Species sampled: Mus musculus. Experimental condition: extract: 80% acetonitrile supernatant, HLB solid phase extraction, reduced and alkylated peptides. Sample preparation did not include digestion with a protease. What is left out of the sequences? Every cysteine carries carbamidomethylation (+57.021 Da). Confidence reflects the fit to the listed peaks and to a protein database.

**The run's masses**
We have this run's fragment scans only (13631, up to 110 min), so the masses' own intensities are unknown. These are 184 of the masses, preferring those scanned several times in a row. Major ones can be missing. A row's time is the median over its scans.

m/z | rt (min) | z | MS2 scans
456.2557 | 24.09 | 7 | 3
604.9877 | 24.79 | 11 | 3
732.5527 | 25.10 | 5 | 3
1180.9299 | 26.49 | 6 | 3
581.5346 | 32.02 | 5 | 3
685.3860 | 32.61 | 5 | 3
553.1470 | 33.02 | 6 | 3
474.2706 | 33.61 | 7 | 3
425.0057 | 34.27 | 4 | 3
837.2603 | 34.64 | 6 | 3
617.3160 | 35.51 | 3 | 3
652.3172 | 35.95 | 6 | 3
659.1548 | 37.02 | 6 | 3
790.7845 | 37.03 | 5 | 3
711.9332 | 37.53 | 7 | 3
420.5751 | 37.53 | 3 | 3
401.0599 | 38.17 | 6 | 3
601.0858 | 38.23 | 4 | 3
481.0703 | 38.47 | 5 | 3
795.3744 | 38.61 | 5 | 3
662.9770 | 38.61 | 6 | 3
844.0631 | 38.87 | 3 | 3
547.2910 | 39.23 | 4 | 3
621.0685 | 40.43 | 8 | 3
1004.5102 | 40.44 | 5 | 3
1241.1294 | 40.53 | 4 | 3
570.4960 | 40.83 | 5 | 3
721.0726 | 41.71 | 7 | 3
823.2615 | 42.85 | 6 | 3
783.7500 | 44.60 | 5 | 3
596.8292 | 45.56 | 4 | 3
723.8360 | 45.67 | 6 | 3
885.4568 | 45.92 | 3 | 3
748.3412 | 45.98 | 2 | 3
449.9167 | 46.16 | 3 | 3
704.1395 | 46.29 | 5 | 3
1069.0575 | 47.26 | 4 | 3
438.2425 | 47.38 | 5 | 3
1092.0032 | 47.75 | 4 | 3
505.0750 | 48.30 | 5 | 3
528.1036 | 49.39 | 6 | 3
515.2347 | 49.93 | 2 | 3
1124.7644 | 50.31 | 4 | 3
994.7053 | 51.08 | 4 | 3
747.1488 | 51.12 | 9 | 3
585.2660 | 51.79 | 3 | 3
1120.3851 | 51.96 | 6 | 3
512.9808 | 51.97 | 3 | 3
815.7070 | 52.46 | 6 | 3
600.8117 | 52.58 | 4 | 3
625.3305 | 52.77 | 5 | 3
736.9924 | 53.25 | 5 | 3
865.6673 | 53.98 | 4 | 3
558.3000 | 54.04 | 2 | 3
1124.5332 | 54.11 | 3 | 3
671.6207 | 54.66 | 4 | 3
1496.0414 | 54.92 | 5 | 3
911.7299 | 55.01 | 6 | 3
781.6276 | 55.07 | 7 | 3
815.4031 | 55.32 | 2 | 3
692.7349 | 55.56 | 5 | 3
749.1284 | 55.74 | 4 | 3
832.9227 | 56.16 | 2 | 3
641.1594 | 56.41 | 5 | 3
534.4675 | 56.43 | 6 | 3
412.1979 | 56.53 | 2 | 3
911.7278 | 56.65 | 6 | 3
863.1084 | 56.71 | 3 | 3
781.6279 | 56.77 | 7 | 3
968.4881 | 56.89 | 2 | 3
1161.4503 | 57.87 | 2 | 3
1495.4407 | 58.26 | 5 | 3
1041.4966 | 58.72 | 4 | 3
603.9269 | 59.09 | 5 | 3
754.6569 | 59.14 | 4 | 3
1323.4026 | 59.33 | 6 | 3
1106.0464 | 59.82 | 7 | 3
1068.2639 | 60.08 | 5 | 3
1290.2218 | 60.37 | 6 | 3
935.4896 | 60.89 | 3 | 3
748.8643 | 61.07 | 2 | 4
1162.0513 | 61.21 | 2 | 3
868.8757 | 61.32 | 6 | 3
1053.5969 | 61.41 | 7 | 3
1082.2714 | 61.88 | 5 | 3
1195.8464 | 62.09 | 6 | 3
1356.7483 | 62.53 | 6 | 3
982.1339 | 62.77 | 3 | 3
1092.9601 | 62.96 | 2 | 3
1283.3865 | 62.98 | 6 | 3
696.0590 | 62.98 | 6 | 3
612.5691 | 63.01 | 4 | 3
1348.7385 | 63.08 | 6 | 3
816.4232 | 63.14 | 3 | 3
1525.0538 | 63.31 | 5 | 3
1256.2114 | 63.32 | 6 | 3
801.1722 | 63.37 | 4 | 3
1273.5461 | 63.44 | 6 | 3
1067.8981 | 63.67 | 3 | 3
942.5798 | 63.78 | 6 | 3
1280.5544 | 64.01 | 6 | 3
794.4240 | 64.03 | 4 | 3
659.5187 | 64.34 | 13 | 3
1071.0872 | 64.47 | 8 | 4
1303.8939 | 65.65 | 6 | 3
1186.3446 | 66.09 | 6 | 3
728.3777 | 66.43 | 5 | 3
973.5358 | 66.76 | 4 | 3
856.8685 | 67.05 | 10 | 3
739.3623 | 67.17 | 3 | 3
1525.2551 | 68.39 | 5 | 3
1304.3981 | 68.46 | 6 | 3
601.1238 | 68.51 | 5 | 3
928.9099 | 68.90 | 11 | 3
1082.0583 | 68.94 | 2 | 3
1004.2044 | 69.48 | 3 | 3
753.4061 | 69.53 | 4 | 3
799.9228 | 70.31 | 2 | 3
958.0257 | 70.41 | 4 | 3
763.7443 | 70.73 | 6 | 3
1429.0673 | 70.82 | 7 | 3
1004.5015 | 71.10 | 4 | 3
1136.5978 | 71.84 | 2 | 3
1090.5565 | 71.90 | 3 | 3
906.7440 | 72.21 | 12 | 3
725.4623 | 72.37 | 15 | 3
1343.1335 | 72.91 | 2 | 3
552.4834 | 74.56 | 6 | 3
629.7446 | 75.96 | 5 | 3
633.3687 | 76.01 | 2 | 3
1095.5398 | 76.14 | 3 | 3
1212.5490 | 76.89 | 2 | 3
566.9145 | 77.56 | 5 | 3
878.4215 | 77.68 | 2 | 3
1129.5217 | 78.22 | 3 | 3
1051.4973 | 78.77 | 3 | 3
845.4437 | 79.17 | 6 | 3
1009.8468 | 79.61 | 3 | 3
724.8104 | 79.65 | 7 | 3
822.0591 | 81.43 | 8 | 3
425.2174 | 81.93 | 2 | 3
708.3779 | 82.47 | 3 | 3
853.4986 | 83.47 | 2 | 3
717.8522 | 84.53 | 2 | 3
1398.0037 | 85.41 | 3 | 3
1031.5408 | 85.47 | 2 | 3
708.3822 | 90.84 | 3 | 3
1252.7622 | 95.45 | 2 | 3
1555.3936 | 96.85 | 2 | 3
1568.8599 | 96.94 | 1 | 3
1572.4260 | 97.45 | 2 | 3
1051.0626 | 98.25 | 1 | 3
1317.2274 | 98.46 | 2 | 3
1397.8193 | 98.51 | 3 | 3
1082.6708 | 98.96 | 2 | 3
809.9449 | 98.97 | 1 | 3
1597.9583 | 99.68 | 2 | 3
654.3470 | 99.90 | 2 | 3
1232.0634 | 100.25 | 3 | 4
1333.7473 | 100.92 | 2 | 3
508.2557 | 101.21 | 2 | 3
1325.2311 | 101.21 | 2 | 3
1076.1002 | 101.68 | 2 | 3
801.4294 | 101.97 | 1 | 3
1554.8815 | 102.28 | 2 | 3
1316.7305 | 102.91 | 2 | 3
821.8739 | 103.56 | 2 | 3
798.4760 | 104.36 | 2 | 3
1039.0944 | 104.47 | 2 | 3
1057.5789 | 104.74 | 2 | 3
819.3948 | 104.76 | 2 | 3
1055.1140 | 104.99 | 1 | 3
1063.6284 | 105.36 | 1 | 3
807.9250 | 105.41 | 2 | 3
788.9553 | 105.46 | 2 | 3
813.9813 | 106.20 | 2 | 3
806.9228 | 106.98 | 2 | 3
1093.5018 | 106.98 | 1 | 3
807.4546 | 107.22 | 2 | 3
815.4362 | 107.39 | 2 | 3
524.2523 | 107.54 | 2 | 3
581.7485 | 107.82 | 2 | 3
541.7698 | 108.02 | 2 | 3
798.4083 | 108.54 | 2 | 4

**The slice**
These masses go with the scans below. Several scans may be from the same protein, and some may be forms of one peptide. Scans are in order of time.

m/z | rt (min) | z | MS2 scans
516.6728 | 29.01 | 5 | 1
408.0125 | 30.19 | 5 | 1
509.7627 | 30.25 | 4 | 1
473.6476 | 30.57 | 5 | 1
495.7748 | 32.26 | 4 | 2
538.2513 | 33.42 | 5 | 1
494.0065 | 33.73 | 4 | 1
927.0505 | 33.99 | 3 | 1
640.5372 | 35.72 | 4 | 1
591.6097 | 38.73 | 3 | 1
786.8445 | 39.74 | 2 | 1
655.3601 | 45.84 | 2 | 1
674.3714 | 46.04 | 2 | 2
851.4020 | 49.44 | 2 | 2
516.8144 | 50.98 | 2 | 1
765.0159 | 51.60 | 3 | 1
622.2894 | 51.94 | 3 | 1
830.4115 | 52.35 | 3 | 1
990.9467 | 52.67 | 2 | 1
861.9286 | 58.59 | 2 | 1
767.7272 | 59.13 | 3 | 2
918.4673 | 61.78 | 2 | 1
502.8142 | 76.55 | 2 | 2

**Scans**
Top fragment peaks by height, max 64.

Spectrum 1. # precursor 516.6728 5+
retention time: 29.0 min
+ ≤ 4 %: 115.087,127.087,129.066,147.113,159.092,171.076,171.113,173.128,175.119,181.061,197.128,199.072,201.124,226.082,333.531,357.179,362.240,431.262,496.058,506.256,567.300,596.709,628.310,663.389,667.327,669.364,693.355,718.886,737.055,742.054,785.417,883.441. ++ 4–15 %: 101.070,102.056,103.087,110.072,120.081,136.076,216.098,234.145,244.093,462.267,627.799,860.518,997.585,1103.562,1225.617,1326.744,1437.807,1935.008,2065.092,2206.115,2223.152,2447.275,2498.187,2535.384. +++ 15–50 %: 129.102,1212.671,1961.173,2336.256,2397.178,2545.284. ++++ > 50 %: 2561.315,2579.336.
First choice: NEIKNHFQDQISQHGKEAIKSK
Confidence in the match: 0.99
Other possibilities: n/a
Source protein: RIKEN cDNA 5430401F13 gene (5430401F13Rik, E9Q328)
Matched peaks:
m/z 101.070: Imm-Q
m/z 102.056: Imm-E
m/z 110.072: Imm-H
m/z 120.081: Imm-F
m/z 129.102: y1-H2O
m/z 147.113: y1
m/z 216.098: a2
m/z 226.082: b2-H2O
m/z 234.145: y2
m/z 244.093: b2
m/z 357.179: b3
m/z 362.240: y3
m/z 506.256: b8²⁺
m/z 627.799: b10²⁺
m/z 663.389: y12²⁺
m/z 860.518: y8
m/z 883.441: b7
m/z 997.585: y9
m/z 1103.562: y19-NH3²⁺
m/z 1212.671: y11
m/z 2206.115: y19-NH3
m/z 2223.152: y19
m/z 2336.256: y20
m/z 2447.275: y21-H2O
m/z 2579.336: prec

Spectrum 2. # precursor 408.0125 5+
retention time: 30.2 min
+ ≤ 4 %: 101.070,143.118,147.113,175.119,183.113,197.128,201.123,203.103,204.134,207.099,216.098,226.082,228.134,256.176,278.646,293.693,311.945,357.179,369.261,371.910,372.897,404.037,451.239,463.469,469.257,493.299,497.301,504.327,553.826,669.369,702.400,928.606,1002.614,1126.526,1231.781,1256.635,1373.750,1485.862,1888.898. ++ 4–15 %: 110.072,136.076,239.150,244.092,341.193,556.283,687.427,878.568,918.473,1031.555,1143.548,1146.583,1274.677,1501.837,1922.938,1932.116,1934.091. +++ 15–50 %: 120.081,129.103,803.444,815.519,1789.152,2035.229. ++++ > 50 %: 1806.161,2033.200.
First choice: LNEIKNHFQDQISQHGK
Confidence in the match: 0.90
Other possibilities: n/a
Source protein: RIKEN cDNA 5430401F13 gene (5430401F13Rik, E9Q328)
Matched peaks:
m/z 101.070: Imm-Q
m/z 110.072: Imm-H
m/z 120.081: Imm-F
m/z 129.103: y1-H2O
m/z 147.113: y1
m/z 204.134: y2
m/z 228.134: b2
m/z 278.646: y5²⁺
m/z 341.193: y3
m/z 357.179: b3
m/z 451.239: y4-H2O
m/z 469.257: y4
m/z 556.283: y5
m/z 669.369: y6
m/z 1922.938: y16

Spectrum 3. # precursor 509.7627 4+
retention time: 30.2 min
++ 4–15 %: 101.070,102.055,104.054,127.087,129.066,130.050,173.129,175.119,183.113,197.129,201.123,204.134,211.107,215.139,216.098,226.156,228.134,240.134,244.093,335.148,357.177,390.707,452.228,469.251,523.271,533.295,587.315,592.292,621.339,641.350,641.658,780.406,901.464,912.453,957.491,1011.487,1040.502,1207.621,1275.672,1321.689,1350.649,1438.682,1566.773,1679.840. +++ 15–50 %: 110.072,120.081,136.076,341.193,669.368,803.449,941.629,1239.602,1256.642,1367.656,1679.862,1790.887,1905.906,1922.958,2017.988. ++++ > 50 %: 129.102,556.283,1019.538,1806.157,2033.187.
The same neutral mass as scan 2, at another charge and at about the same time. Shared peaks include that scan's b2, b3, y2, y3, y4, y5, y6 and y16.
First choice: LNEIKNHFQDQISQHGK
Confidence in the match: 0.99
Other possibilities: n/a
Source protein: RIKEN cDNA 5430401F13 gene (5430401F13Rik, E9Q328)
Matched peaks:
m/z 101.070: Imm-Q
m/z 102.055: Imm-E
m/z 110.072: Imm-H
m/z 120.081: Imm-F
m/z 129.102: y1-H2O
m/z 173.129: int. IS-CO
m/z 183.113: int. IS-H2O
m/z 201.123: int. IS
m/z 204.134: y2
m/z 211.107: b2-NH3
m/z 216.098: int. SQ
m/z 228.134: b2
m/z 244.093: int. NE
m/z 341.193: y3
m/z 357.177: b3
m/z 390.707: y7-NH3²⁺
m/z 452.228: y4-NH3
m/z 469.251: y4
m/z 523.271: b13³⁺
m/z 556.283: y5
m/z 641.658: y16³⁺
m/z 669.368: y6
m/z 780.406: y7-NH3
m/z 912.453: y8
m/z 1040.502: y9
m/z 1239.602: b10
m/z 1350.649: b11-NH3
m/z 1438.682: y12
m/z 1566.773: y13
m/z 1679.862: y14
m/z 1790.887: y15-H2O
m/z 1905.906: y16-NH3
m/z 1922.958: y16

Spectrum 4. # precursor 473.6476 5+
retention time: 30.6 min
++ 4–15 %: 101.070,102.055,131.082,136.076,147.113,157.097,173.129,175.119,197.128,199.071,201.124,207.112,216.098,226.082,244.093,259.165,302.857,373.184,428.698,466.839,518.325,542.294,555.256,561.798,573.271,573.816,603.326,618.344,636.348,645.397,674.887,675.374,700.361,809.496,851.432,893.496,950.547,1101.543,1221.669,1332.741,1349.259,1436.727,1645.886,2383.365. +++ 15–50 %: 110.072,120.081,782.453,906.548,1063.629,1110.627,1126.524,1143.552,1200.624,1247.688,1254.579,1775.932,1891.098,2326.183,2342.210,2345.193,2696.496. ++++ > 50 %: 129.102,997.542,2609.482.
Against scan 1, this peptide measures about 215.13 Da lighter. The peaks in common include scan 1's b2 and y1. Shifted by that mass: that scan's y8 to 645.397 (y6 here), y9 to 782.453 (y7 here), y11 to 997.542 (y9 here).
First choice: NEIKNHFQDQISQHGKEAIK
Confidence in the match: 0.90
Other possibilities: n/a
Source protein: RIKEN cDNA 5430401F13 gene (5430401F13Rik, E9Q328)
Matched peaks:
m/z 101.070: Imm-Q
m/z 102.055: Imm-E
m/z 110.072: Imm-H
m/z 120.081: Imm-F
m/z 129.102: y1-H2O
m/z 147.113: y1
m/z 216.098: a2
m/z 226.082: b2-H2O
m/z 244.093: b2
m/z 555.256: b9-NH3²⁺
m/z 645.397: y6
m/z 782.453: y7
m/z 997.542: y9
m/z 1110.627: y10
m/z 1126.524: b9
m/z 1221.669: y11-NH3
m/z 1254.579: b10

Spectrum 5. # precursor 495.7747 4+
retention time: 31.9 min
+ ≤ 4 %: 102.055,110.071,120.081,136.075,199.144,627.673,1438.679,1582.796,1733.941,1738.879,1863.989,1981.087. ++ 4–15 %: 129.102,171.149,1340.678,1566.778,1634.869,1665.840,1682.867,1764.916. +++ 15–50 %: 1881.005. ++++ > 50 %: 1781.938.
First choice: VVVVKDRETQRSRGFGF
Confidence in the match: 0.90
Other possibilities: n/a
Source protein: RNA-binding protein 3 (Rbm3, O89086) (or a close relative)
Matched peaks:
m/z 102.055: Imm-E
m/z 120.081: Imm-F
m/z 171.149: a2
m/z 199.144: b2
m/z 627.673: y16³⁺
m/z 1340.678: y11
m/z 1438.679: y12-NH3
m/z 1566.778: y13-NH3
m/z 1665.840: y14-NH3
m/z 1682.867: y14
m/z 1764.916: y15-NH3
m/z 1781.938: y15
m/z 1863.989: y16-NH3
m/z 1881.005: y16

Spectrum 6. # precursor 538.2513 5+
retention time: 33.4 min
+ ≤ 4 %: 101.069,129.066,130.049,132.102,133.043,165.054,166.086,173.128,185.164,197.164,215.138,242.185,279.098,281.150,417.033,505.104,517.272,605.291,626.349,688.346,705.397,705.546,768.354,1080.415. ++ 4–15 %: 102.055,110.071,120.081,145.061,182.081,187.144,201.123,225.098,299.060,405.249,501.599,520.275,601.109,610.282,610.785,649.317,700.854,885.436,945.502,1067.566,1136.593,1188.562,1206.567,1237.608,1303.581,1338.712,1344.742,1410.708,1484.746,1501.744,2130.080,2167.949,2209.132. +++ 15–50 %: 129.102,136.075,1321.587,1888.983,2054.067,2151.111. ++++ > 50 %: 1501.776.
First choice: KIYDGGARTEDDEQSHPTKYDYV
Confidence in the match: 0.90
Other possibilities: n/a
Source protein: Claudin-18 (Cldn18, P56857)
Matched peaks:
m/z 102.055: Imm-E
m/z 110.071: Imm-H
m/z 136.075: Imm-Y
m/z 242.185: b2
m/z 281.150: y2
m/z 405.249: b3
m/z 520.275: b4
m/z 605.291: int. PTKYD
m/z 610.282: y10-H2O²⁺
m/z 610.785: y10-NH3²⁺
m/z 768.354: int. PTKYDY
m/z 885.436: y7
m/z 1188.562: b11-H2O
m/z 1206.567: b11
m/z 1303.581: b12-H2O
m/z 1321.587: b12
m/z 2167.949: y19

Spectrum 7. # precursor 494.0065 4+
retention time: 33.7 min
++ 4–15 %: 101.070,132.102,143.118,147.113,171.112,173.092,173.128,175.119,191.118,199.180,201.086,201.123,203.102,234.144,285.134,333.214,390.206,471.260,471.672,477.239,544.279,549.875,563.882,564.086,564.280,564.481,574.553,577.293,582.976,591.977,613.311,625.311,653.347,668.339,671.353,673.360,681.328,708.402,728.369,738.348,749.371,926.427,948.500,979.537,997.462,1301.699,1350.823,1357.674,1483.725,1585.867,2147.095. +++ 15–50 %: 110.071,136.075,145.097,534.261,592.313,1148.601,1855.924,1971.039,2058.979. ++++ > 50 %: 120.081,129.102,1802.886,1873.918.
First choice: VAYRPGGFKASTGFGSNTR
Confidence in the match: 0.99
Other possibilities: n/a
Source protein: Claudin-18 (Cldn18, P56857)
Matched peaks:
m/z 120.081: Imm-F
m/z 136.075: Imm-Y
m/z 143.118: a2
m/z 171.112: b2
m/z 175.119: y1
m/z 390.206: y3
m/z 477.239: y4
m/z 534.261: y5
m/z 625.311: y18³⁺
m/z 681.328: y6
m/z 738.348: y7
m/z 926.427: y9
m/z 997.462: y10
m/z 1483.725: y15
m/z 1802.886: y17
m/z 1855.924: y18-H2O
m/z 1873.918: y18

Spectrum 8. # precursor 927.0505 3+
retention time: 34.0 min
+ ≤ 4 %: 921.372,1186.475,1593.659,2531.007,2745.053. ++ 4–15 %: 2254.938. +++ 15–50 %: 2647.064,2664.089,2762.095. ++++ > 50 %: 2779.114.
First choice: RDYSGSQGGYDRYSGGNYRDNYDN
Confidence in the match: 0.60
Other possibilities: n/a
Source protein: RNA-binding protein 3 (Rbm3, O89086), if the peptide is right
Matched peaks:
m/z 921.372: prec-NH3³⁺
m/z 1186.475: b11
m/z 1593.659: y13
m/z 2254.938: b20
m/z 2647.064: b23

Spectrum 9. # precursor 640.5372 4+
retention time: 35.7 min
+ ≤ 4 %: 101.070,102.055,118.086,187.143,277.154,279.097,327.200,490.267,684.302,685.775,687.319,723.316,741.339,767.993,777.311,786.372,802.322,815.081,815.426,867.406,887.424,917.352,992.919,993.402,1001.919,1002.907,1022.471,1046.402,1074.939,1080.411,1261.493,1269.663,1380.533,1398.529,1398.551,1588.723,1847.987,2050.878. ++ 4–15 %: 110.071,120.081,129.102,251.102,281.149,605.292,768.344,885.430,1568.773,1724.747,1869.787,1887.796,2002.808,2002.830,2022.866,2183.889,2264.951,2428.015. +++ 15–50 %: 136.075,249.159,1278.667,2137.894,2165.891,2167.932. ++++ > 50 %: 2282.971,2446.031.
Relative to scan 6, the neutral mass is about 128.10 Da lighter. Shared peaks include that scan's y2, y7 and y19. Shifted by that mass: that scan's b3 to 277.154 (b2 here).
First choice: IYDGGARTEDDEQSHPTKYDYV
Confidence in the match: 0.90
Other possibilities: n/a
Source protein: Claudin-18 (Cldn18, P56857)
Matched peaks:
m/z 101.070: Imm-Q
m/z 102.055: Imm-E
m/z 110.071: Imm-H
m/z 118.086: y1
m/z 136.075: Imm-Y
m/z 249.159: a2
m/z 251.102: int. YD-CO
m/z 277.154: b2
m/z 279.097: int. YD
m/z 281.149: y2
m/z 327.200: int. PTK
m/z 490.267: int. PTKY
m/z 605.292: int. PTKYD
m/z 723.316: y19³⁺
m/z 741.339: y12²⁺
m/z 885.430: y7
m/z 2167.932: y19
m/z 2264.951: y20-H2O
m/z 2282.971: y20
m/z 2428.015: y21-H2O
m/z 2446.031: y21

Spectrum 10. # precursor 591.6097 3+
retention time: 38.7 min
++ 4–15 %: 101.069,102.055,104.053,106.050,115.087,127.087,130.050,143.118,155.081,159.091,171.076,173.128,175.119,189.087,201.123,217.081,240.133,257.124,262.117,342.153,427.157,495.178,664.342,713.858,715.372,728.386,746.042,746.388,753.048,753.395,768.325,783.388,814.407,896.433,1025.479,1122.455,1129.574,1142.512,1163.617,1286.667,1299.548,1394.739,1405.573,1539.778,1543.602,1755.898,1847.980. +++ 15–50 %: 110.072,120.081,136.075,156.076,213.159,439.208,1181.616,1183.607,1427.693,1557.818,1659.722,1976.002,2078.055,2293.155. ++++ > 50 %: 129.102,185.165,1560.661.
First choice: IVGGFNCEKNSQPWH
Confidence in the match: 0.99
Other possibilities: n/a
Source protein: Kallikrein 1-related peptidase b11 (Klk1b11, P15946) (or a close relative)
Matched peaks:
m/z 102.055: Imm-E
m/z 110.072: Imm-H
m/z 120.081: Imm-F
m/z 156.076: y1
m/z 159.091: Imm-W
m/z 185.165: a2
m/z 213.159: b2
m/z 262.117: int. GGF
m/z 342.153: y2
m/z 439.208: y3
m/z 896.433: y7
m/z 1025.479: y8
m/z 1299.548: y10
m/z 1560.661: y13
m/z 1659.722: y14

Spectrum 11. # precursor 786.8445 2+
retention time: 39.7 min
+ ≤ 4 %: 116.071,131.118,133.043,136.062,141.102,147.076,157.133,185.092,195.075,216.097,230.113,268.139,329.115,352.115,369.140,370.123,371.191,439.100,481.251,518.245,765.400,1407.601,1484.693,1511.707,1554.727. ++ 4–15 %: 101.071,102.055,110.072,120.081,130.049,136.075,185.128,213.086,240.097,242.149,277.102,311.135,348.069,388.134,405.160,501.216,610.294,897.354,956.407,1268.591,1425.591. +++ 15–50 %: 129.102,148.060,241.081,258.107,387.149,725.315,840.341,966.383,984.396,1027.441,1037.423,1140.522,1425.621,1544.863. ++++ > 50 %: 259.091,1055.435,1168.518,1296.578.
First choice: (-17.03)-QRVNEDDGSALQEE
Confidence in the match: 0.99
Other possibilities: n/a
Source protein: RIKEN cDNA 5430401F13 gene (5430401F13Rik, E9Q328)
Matched peaks:
m/z 101.071: Imm-Q
m/z 102.055: Imm-E
m/z 130.049: y1-H2O
m/z 148.060: y1
m/z 157.133: int. AL-CO
m/z 185.128: int. AL
m/z 216.097: int. GSA
m/z 230.113: int. QE-CO
m/z 240.097: int. QE-H2O
m/z 242.149: int. LQ
m/z 258.107: int. QE
m/z 259.091: y2-H2O
m/z 268.139: b2
m/z 277.102: y2
m/z 371.191: int. LQE
m/z 387.149: y3-H2O
m/z 388.134: y3-NH3
m/z 405.160: y3
m/z 481.251: b4
m/z 501.216: y4-NH3
m/z 518.245: y4
m/z 610.294: b5
m/z 725.315: b6
m/z 840.341: b7
m/z 956.407: a9
m/z 966.383: b9-H2O
m/z 984.396: b9
m/z 1027.441: a10
m/z 1037.423: b10-H2O
m/z 1055.435: b10
m/z 1140.522: a11
m/z 1168.518: b11
m/z 1296.578: b12
m/z 1407.601: b13-H2O
m/z 1425.621: b13

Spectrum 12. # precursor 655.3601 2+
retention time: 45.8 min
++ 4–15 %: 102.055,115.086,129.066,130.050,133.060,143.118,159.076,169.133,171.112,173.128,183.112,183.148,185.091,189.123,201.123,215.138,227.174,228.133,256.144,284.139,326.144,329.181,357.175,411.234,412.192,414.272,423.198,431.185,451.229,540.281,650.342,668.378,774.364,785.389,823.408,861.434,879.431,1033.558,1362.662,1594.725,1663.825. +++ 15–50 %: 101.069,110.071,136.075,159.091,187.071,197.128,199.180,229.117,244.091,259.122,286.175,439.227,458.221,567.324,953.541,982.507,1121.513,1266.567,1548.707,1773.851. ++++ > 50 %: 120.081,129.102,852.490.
First choice: DAGLTPNNLKPVA
Confidence in the match: 0.99
Other possibilities: n/a
Source protein: Serotransferrin (Tf, Q921I1)
Matched peaks:
m/z 159.076: a2
m/z 171.112: y2-H2O
m/z 187.071: b2
m/z 189.123: y2
m/z 244.091: b3
m/z 286.175: y3
m/z 326.144: int. PNN
m/z 329.181: a4
m/z 357.175: b4
m/z 414.272: y4
m/z 439.227: int. PNNL
m/z 458.221: b5
m/z 567.324: int. PNNLK
m/z 852.490: y8
m/z 879.431: b9-NH3
m/z 953.541: y9

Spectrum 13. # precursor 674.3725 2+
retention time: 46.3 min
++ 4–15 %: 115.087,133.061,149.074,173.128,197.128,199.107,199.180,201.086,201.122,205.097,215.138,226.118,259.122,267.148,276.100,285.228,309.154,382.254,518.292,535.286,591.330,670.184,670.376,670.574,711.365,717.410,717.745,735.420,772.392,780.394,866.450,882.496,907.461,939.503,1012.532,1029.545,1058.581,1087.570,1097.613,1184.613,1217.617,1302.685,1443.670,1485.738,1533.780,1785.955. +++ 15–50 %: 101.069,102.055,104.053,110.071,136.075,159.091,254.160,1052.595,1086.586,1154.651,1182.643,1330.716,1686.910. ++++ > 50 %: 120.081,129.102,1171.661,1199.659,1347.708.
First choice: RPKPQQFFGLM-(-0.98)
Confidence in the match: 0.99
Other possibilities: n/a
Source protein: Protachykinin-1 (Tac1, P41539)
Matched peaks:
m/z 104.053: Imm-M
m/z 120.081: Imm-F
m/z 149.074: y1
m/z 254.160: b2
m/z 382.254: b3
m/z 535.286: b9-NH3²⁺
m/z 591.330: b10-H2O²⁺
m/z 717.410: b6-H2O
m/z 735.420: b6
m/z 882.496: b7
m/z 1012.532: b8-NH3
m/z 1029.545: b8
m/z 1058.581: a9
m/z 1086.586: b9
m/z 1171.661: a10
m/z 1182.643: b10-NH3
m/z 1199.659: b10

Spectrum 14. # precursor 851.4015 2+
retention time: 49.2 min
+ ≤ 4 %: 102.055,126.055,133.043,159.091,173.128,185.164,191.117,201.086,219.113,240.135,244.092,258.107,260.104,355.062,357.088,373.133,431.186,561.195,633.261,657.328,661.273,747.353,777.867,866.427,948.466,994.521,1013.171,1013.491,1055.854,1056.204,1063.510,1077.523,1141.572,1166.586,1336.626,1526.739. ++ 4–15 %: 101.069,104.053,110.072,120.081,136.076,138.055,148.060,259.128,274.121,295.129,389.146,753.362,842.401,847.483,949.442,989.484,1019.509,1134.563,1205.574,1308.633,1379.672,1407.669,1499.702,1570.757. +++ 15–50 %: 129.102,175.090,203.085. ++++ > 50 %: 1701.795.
First choice: MAADGDFKIKCVAFE
Confidence in the match: 0.99
Other possibilities: n/a
Source protein: Galectin-1 (Lgals1, P16045)
Matched peaks:
m/z 102.055: Imm-E
m/z 104.053: Imm-M
m/z 120.081: Imm-F
m/z 133.043: Imm-C(cam)
m/z 148.060: y1
m/z 175.090: a2
m/z 203.085: b2
m/z 244.092: int. ADG
m/z 258.107: int. AAD
m/z 274.121: b3
m/z 295.129: y2
m/z 389.146: b4
m/z 561.195: b6
m/z 657.328: y11²⁺
m/z 753.362: y6
m/z 777.867: b14²⁺
m/z 842.401: prec-H2O²⁺
m/z 866.427: y7
m/z 949.442: b9
m/z 994.521: y8
m/z 1077.523: b10
m/z 1308.633: a12
m/z 1336.626: b12
m/z 1379.672: a13
m/z 1407.669: b13
m/z 1499.702: y13
m/z 1570.757: y14
m/z 1701.795: prec

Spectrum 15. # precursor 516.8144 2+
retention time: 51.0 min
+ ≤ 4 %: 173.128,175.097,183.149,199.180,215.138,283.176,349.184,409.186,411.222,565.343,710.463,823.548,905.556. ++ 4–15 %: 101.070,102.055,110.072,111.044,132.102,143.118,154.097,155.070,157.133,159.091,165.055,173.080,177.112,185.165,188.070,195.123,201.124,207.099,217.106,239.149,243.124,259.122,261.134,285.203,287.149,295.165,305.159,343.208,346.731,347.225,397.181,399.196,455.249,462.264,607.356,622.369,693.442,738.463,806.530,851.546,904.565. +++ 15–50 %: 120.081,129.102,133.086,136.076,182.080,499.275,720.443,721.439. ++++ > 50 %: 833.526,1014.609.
First choice: QALLRGVLY
Confidence in the match: 0.98
Other possibilities: n/a
Source protein: Collagen alpha-1(VI) chain (Col6a1, Q04857)
Matched peaks:
m/z 101.070: a1
m/z 136.076: Imm-Y
m/z 182.080: y1
m/z 283.176: b5-NH3²⁺
m/z 295.165: y2
m/z 565.343: b5-NH3
m/z 607.356: y5
m/z 622.369: b6-NH3
m/z 710.463: a7
m/z 720.443: y6
m/z 721.439: b7-NH3
m/z 738.463: b7
m/z 823.548: a8
m/z 833.526: y7
m/z 851.546: b8
m/z 904.565: y8

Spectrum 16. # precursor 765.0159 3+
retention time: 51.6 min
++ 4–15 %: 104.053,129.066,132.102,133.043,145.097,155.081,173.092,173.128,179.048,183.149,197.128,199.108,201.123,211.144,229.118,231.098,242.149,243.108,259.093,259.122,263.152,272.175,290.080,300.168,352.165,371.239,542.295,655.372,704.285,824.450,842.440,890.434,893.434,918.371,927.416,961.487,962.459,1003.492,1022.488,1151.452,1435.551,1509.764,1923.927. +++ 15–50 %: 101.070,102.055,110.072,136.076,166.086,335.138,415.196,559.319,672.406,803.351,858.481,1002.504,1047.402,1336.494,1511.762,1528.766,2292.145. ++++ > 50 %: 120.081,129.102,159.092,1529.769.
First choice: TAAHCYVDECEVWLGKNQL
Confidence in the match: 0.99
Other possibilities: n/a
Source protein: Kallikrein 1-related peptidase b16 (Klk1b16, P04071)
Matched peaks:
m/z 101.070: Imm-Q
m/z 102.055: Imm-E
m/z 110.072: Imm-H
m/z 132.102: y1
m/z 133.043: Imm-C(cam)
m/z 136.076: Imm-Y
m/z 145.097: a2
m/z 155.081: b2-H2O
m/z 159.092: Imm-W
m/z 173.092: b2
m/z 242.149: y2-H2O
m/z 300.168: int. GKN
m/z 415.196: int. EVW
m/z 542.295: y5-NH3
m/z 559.319: y5
m/z 655.372: y6-NH3
m/z 672.406: y6
m/z 704.285: b6
m/z 803.351: b7
m/z 858.481: y7
m/z 918.371: b8
m/z 1336.494: b11
m/z 1435.551: b12

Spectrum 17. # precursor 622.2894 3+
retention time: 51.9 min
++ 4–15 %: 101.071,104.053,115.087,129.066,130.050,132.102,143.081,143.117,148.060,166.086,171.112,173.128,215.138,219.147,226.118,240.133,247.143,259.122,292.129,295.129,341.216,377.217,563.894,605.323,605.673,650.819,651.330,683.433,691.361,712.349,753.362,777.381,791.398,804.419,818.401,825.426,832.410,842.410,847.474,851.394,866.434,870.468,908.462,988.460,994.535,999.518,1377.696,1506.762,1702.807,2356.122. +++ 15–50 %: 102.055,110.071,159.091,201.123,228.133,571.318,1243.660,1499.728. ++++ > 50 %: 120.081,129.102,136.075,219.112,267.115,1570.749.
Against scan 14, the neutral mass is about 163.06 Da heavier. Recurring here: that scan's y1, y2, y6, y7 and y8. Moved by the same mass: that scan's b13 to 1570.749 (b14 here).
First choice: YMAADGDFKIKCVAFE
Confidence in the match: 0.99
Other possibilities: n/a
Source protein: Galectin-1 (Lgals1, P16045)
Matched peaks:
m/z 102.055: Imm-E
m/z 104.053: Imm-M
m/z 115.087: int. AA-CO
m/z 120.081: Imm-F
m/z 130.050: y1-H2O
m/z 136.075: Imm-Y
m/z 143.081: int. AA
m/z 143.117: int. VA-CO
m/z 148.060: y1
m/z 171.112: int. VA
m/z 219.112: int. AF
m/z 267.115: a2
m/z 295.129: y2
m/z 571.318: y9²⁺
m/z 753.362: y6
m/z 777.381: y14-NH3²⁺
m/z 842.410: y15-H2O²⁺
m/z 851.394: y15²⁺
m/z 866.434: y7
m/z 994.535: y8
m/z 1499.728: b13
m/z 1570.749: b14

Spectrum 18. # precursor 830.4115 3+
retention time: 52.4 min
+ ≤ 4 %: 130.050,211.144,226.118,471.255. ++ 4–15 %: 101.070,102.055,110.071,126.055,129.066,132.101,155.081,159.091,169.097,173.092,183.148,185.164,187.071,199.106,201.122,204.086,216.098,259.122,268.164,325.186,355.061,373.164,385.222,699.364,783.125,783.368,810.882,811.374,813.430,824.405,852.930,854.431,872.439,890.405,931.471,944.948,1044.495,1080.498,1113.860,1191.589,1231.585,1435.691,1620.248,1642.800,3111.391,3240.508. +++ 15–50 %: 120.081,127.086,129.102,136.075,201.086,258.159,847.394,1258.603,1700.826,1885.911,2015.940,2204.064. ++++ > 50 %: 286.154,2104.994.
First choice: VWVPSSKNGFEPASLKEEVGEEA
Confidence in the match: 0.60
Other possibilities: n/a
Source protein: Myosin-9 (Myh9, Q8VDD5), if the peptide is right
Matched peaks:
m/z 102.055: Imm-E
m/z 120.081: Imm-F
m/z 159.091: Imm-W
m/z 169.097: int. PA
m/z 187.071: int. GE
m/z 201.086: y2-H2O
m/z 201.122: int. SL
m/z 258.159: a2
m/z 286.154: b2
m/z 385.222: b3
m/z 824.405: prec-H2O³⁺
m/z 890.405: y8
m/z 1044.495: y20-NH3²⁺
m/z 1191.589: b22-H2O²⁺
m/z 1258.603: y12
m/z 2104.994: y20
m/z 2204.064: y21

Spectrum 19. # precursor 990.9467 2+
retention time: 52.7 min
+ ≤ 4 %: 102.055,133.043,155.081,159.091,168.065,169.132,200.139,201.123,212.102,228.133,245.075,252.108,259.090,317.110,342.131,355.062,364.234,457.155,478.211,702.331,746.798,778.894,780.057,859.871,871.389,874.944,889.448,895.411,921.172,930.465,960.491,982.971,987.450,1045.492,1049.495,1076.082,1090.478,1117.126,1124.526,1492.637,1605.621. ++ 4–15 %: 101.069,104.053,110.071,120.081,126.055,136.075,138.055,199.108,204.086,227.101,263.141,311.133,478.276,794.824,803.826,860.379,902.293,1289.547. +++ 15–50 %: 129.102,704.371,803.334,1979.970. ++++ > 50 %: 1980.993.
First choice: IIHNPEPEDDESNDLML
Confidence in the match: 0.99
Other possibilities: n/a
Source protein: Kallikrein 1-related peptidase b11 (Klk1b11, P15946)
Matched peaks:
m/z 102.055: Imm-E
m/z 104.053: Imm-M
m/z 110.071: Imm-H
m/z 263.141: y2
m/z 317.110: int. SND
m/z 342.131: int. PED
m/z 364.234: b3
m/z 457.155: int. PEDD
m/z 478.276: b4
m/z 704.371: b6
m/z 794.824: b14-NH3²⁺
m/z 803.334: b14²⁺
m/z 859.871: b15²⁺
m/z 930.465: b8
m/z 1045.492: b9

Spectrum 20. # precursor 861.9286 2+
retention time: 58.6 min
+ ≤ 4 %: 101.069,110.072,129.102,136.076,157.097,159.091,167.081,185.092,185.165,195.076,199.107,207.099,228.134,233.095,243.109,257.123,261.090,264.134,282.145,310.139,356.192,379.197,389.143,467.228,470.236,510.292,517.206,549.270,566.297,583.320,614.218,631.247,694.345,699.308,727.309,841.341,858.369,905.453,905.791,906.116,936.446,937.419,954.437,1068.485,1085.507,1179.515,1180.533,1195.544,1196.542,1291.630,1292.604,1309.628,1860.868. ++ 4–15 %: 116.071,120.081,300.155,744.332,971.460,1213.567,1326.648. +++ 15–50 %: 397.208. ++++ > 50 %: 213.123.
First choice: MEQQNLNLNQIPSPP
Confidence in the match: 0.99
Other possibilities: n/a
Source protein: Mucin-like protein 3 (Mucl3, Q3TNW5)
Matched peaks:
m/z 101.069: Imm-Q
m/z 116.071: y1
m/z 157.097: int. PS-CO
m/z 167.081: int. PS-H2O
m/z 185.092: int. PS
m/z 213.123: y2
m/z 228.134: int. NL
m/z 233.095: a2
m/z 243.109: int. QN
m/z 257.123: int. QQ
m/z 261.090: b2
m/z 282.145: y3-H2O
m/z 300.155: y3
m/z 356.192: int. QNL
m/z 379.197: y4-H2O
m/z 397.208: y4
m/z 470.236: int. QNLN
m/z 510.292: y5
m/z 517.206: b4
m/z 614.218: b5-NH3
m/z 631.247: b5
m/z 727.309: b6-NH3
m/z 744.332: b6
m/z 841.341: b7-NH3
m/z 858.369: b7
m/z 954.437: b8-NH3
m/z 971.460: b8
m/z 1068.485: b9-NH3
m/z 1085.507: b9
m/z 1195.544: b10-H2O
m/z 1196.542: b10-NH3
m/z 1213.567: b10
m/z 1309.628: b11-NH3
m/z 1326.648: b11

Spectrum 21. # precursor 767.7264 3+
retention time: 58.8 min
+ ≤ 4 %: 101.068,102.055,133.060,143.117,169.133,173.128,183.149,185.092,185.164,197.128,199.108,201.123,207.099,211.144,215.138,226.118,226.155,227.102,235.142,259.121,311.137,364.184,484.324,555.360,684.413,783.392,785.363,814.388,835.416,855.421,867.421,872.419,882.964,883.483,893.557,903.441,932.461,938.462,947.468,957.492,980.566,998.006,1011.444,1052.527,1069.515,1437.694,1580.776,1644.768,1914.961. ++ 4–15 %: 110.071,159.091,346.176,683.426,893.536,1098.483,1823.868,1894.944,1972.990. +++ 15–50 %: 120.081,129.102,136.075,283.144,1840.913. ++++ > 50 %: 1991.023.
First choice: YFPEERWSPESPLQAPRVL
Confidence in the match: 0.90
Other possibilities: n/a
Source protein: Procollagen galactosyltransferase 1 (Colgalt1, Q8K297)
Matched peaks:
m/z 102.055: Imm-E
m/z 120.081: Imm-F
m/z 136.075: Imm-Y
m/z 159.091: Imm-W
m/z 183.149: int. PL-CO
m/z 185.092: int. SP
m/z 199.108: int. PE-CO
m/z 211.144: int. PL
m/z 227.102: int. PE
m/z 283.144: a2
m/z 311.137: b2
m/z 484.324: y4
m/z 555.360: y5
m/z 683.426: y6
m/z 882.964: y15²⁺
m/z 893.557: y8
m/z 1972.990: y17-H2O
m/z 1991.023: y17

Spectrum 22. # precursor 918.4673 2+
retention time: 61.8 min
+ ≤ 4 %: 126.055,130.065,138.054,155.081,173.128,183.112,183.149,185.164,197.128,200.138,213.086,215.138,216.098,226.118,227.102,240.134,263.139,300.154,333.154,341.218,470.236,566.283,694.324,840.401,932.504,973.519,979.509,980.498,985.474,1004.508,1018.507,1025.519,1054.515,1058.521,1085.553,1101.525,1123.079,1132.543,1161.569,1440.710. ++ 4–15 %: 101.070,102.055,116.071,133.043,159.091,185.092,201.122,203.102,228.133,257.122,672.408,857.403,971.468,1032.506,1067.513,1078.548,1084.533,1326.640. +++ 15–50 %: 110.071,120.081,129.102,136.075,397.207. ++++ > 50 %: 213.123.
Relative to scan 20, this peptide measures about 113.08 Da heavier. Shared peaks include that scan's y1, y2, y3 and y4. Moved by the same mass: scan 20's b6 to 857.403 (b7 here), b7 to 971.468 (b8 here), b8 to 1084.533 (b9 here), b10 to 1326.640 (b11 here).
First choice: LMEQQNLNLNQIPSPP
Confidence in the match: 0.99
Other possibilities: n/a
Source protein: Mucin-like protein 3 (Mucl3, Q3TNW5)
Matched peaks:
m/z 101.070: Imm-Q
m/z 102.055: Imm-E
m/z 116.071: y1
m/z 213.123: y2
m/z 300.154: y3
m/z 341.218: int. LNL
m/z 397.207: y4
m/z 470.236: int. QNLN
m/z 840.401: b7-NH3
m/z 857.403: b7
m/z 971.468: b8
m/z 979.509: y9
m/z 1067.513: b9-NH3
m/z 1084.533: b9
m/z 1326.640: b11

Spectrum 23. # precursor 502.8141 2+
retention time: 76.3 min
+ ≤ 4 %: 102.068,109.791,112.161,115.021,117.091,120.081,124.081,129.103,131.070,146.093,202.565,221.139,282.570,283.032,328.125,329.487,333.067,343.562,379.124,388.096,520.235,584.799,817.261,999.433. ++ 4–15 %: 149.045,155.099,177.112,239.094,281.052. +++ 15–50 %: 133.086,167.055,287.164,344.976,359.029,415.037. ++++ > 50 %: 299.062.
First choice: not identified

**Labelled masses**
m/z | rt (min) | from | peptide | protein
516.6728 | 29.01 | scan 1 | NEIKNHFQDQISQHGKEAIKSK | RIKEN cDNA 5430401F13 gene (E9Q328)
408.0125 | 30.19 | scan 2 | LNEIKNHFQDQISQHGK | RIKEN cDNA 5430401F13 gene (E9Q328)
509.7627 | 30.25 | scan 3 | LNEIKNHFQDQISQHGK | RIKEN cDNA 5430401F13 gene (E9Q328)
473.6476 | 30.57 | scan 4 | NEIKNHFQDQISQHGKEAIK | RIKEN cDNA 5430401F13 gene (E9Q328)
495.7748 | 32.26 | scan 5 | VVVVKDRETQRSRGFGF | Rbm3 (or a close relative)
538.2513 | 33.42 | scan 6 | KIYDGGARTEDDEQSHPTKYDYV | Cldn18
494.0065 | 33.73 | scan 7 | VAYRPGGFKASTGFGSNTR | Cldn18
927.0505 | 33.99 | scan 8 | RDYSGSQGGYDRYSGGNYRDNYDN (uncertain) | Rbm3, if the peptide is right
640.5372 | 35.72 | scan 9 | IYDGGARTEDDEQSHPTKYDYV | Cldn18
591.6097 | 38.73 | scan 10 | IVGGFNCEKNSQPWH | Klk1b11 (or a close relative)
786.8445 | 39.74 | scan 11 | (-17.03)-QRVNEDDGSALQEE | RIKEN cDNA 5430401F13 gene (E9Q328)
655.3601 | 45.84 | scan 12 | DAGLTPNNLKPVA | Tf
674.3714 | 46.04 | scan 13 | RPKPQQFFGLM-(-0.98) | Tac1
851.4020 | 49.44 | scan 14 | MAADGDFKIKCVAFE | Lgals1
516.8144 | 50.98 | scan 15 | QALLRGVLY | Col6a1
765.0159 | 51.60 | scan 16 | TAAHCYVDECEVWLGKNQL | Klk1b16
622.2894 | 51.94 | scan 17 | YMAADGDFKIKCVAFE | Lgals1
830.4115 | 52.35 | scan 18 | VWVPSSKNGFEPASLKEEVGEEA (uncertain) | Myh9, if the peptide is right
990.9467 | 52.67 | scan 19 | IIHNPEPEDDESNDLML | Klk1b11
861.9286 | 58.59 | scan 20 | MEQQNLNLNQIPSPP | Mucl3
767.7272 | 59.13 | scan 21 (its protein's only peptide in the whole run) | YFPEERWSPESPLQAPRVL | Colgalt1 (rests on one peptide)
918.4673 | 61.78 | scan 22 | LMEQQNLNLNQIPSPP | Mucl3
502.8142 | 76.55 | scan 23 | unassigned | -

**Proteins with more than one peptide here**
- Scans 1, 2, 3, 4 and 11: 4 peptides of RIKEN cDNA 5430401F13 gene (5430401F13Rik, E9Q328). These scans cover residues 22-35 and 54-76 of its 175 residues.
- Scans 6, 7 and 9: 3 peptides of Claudin-18 (Cldn18, P56857). These scans cover residues 221-239 and 242-264 of its 264 residues.
- Scans 10 and 19: 2 peptides of Kallikrein 1-related peptidase b11 (Klk1b11, P15946). These scans cover residues 25-39 and 107-123 of its 261 residues. 1 of the peptides could also come from a close relative.
- Scans 14 and 17: 2 peptides of Galectin-1 (Lgals1, P16045). These scans cover residues 120-135 of its 135 residues.
- Scans 20 and 22: 2 peptides of Mucin-like protein 3 (Mucl3, Q3TNW5). These scans cover residues 485-500 of its 500 residues.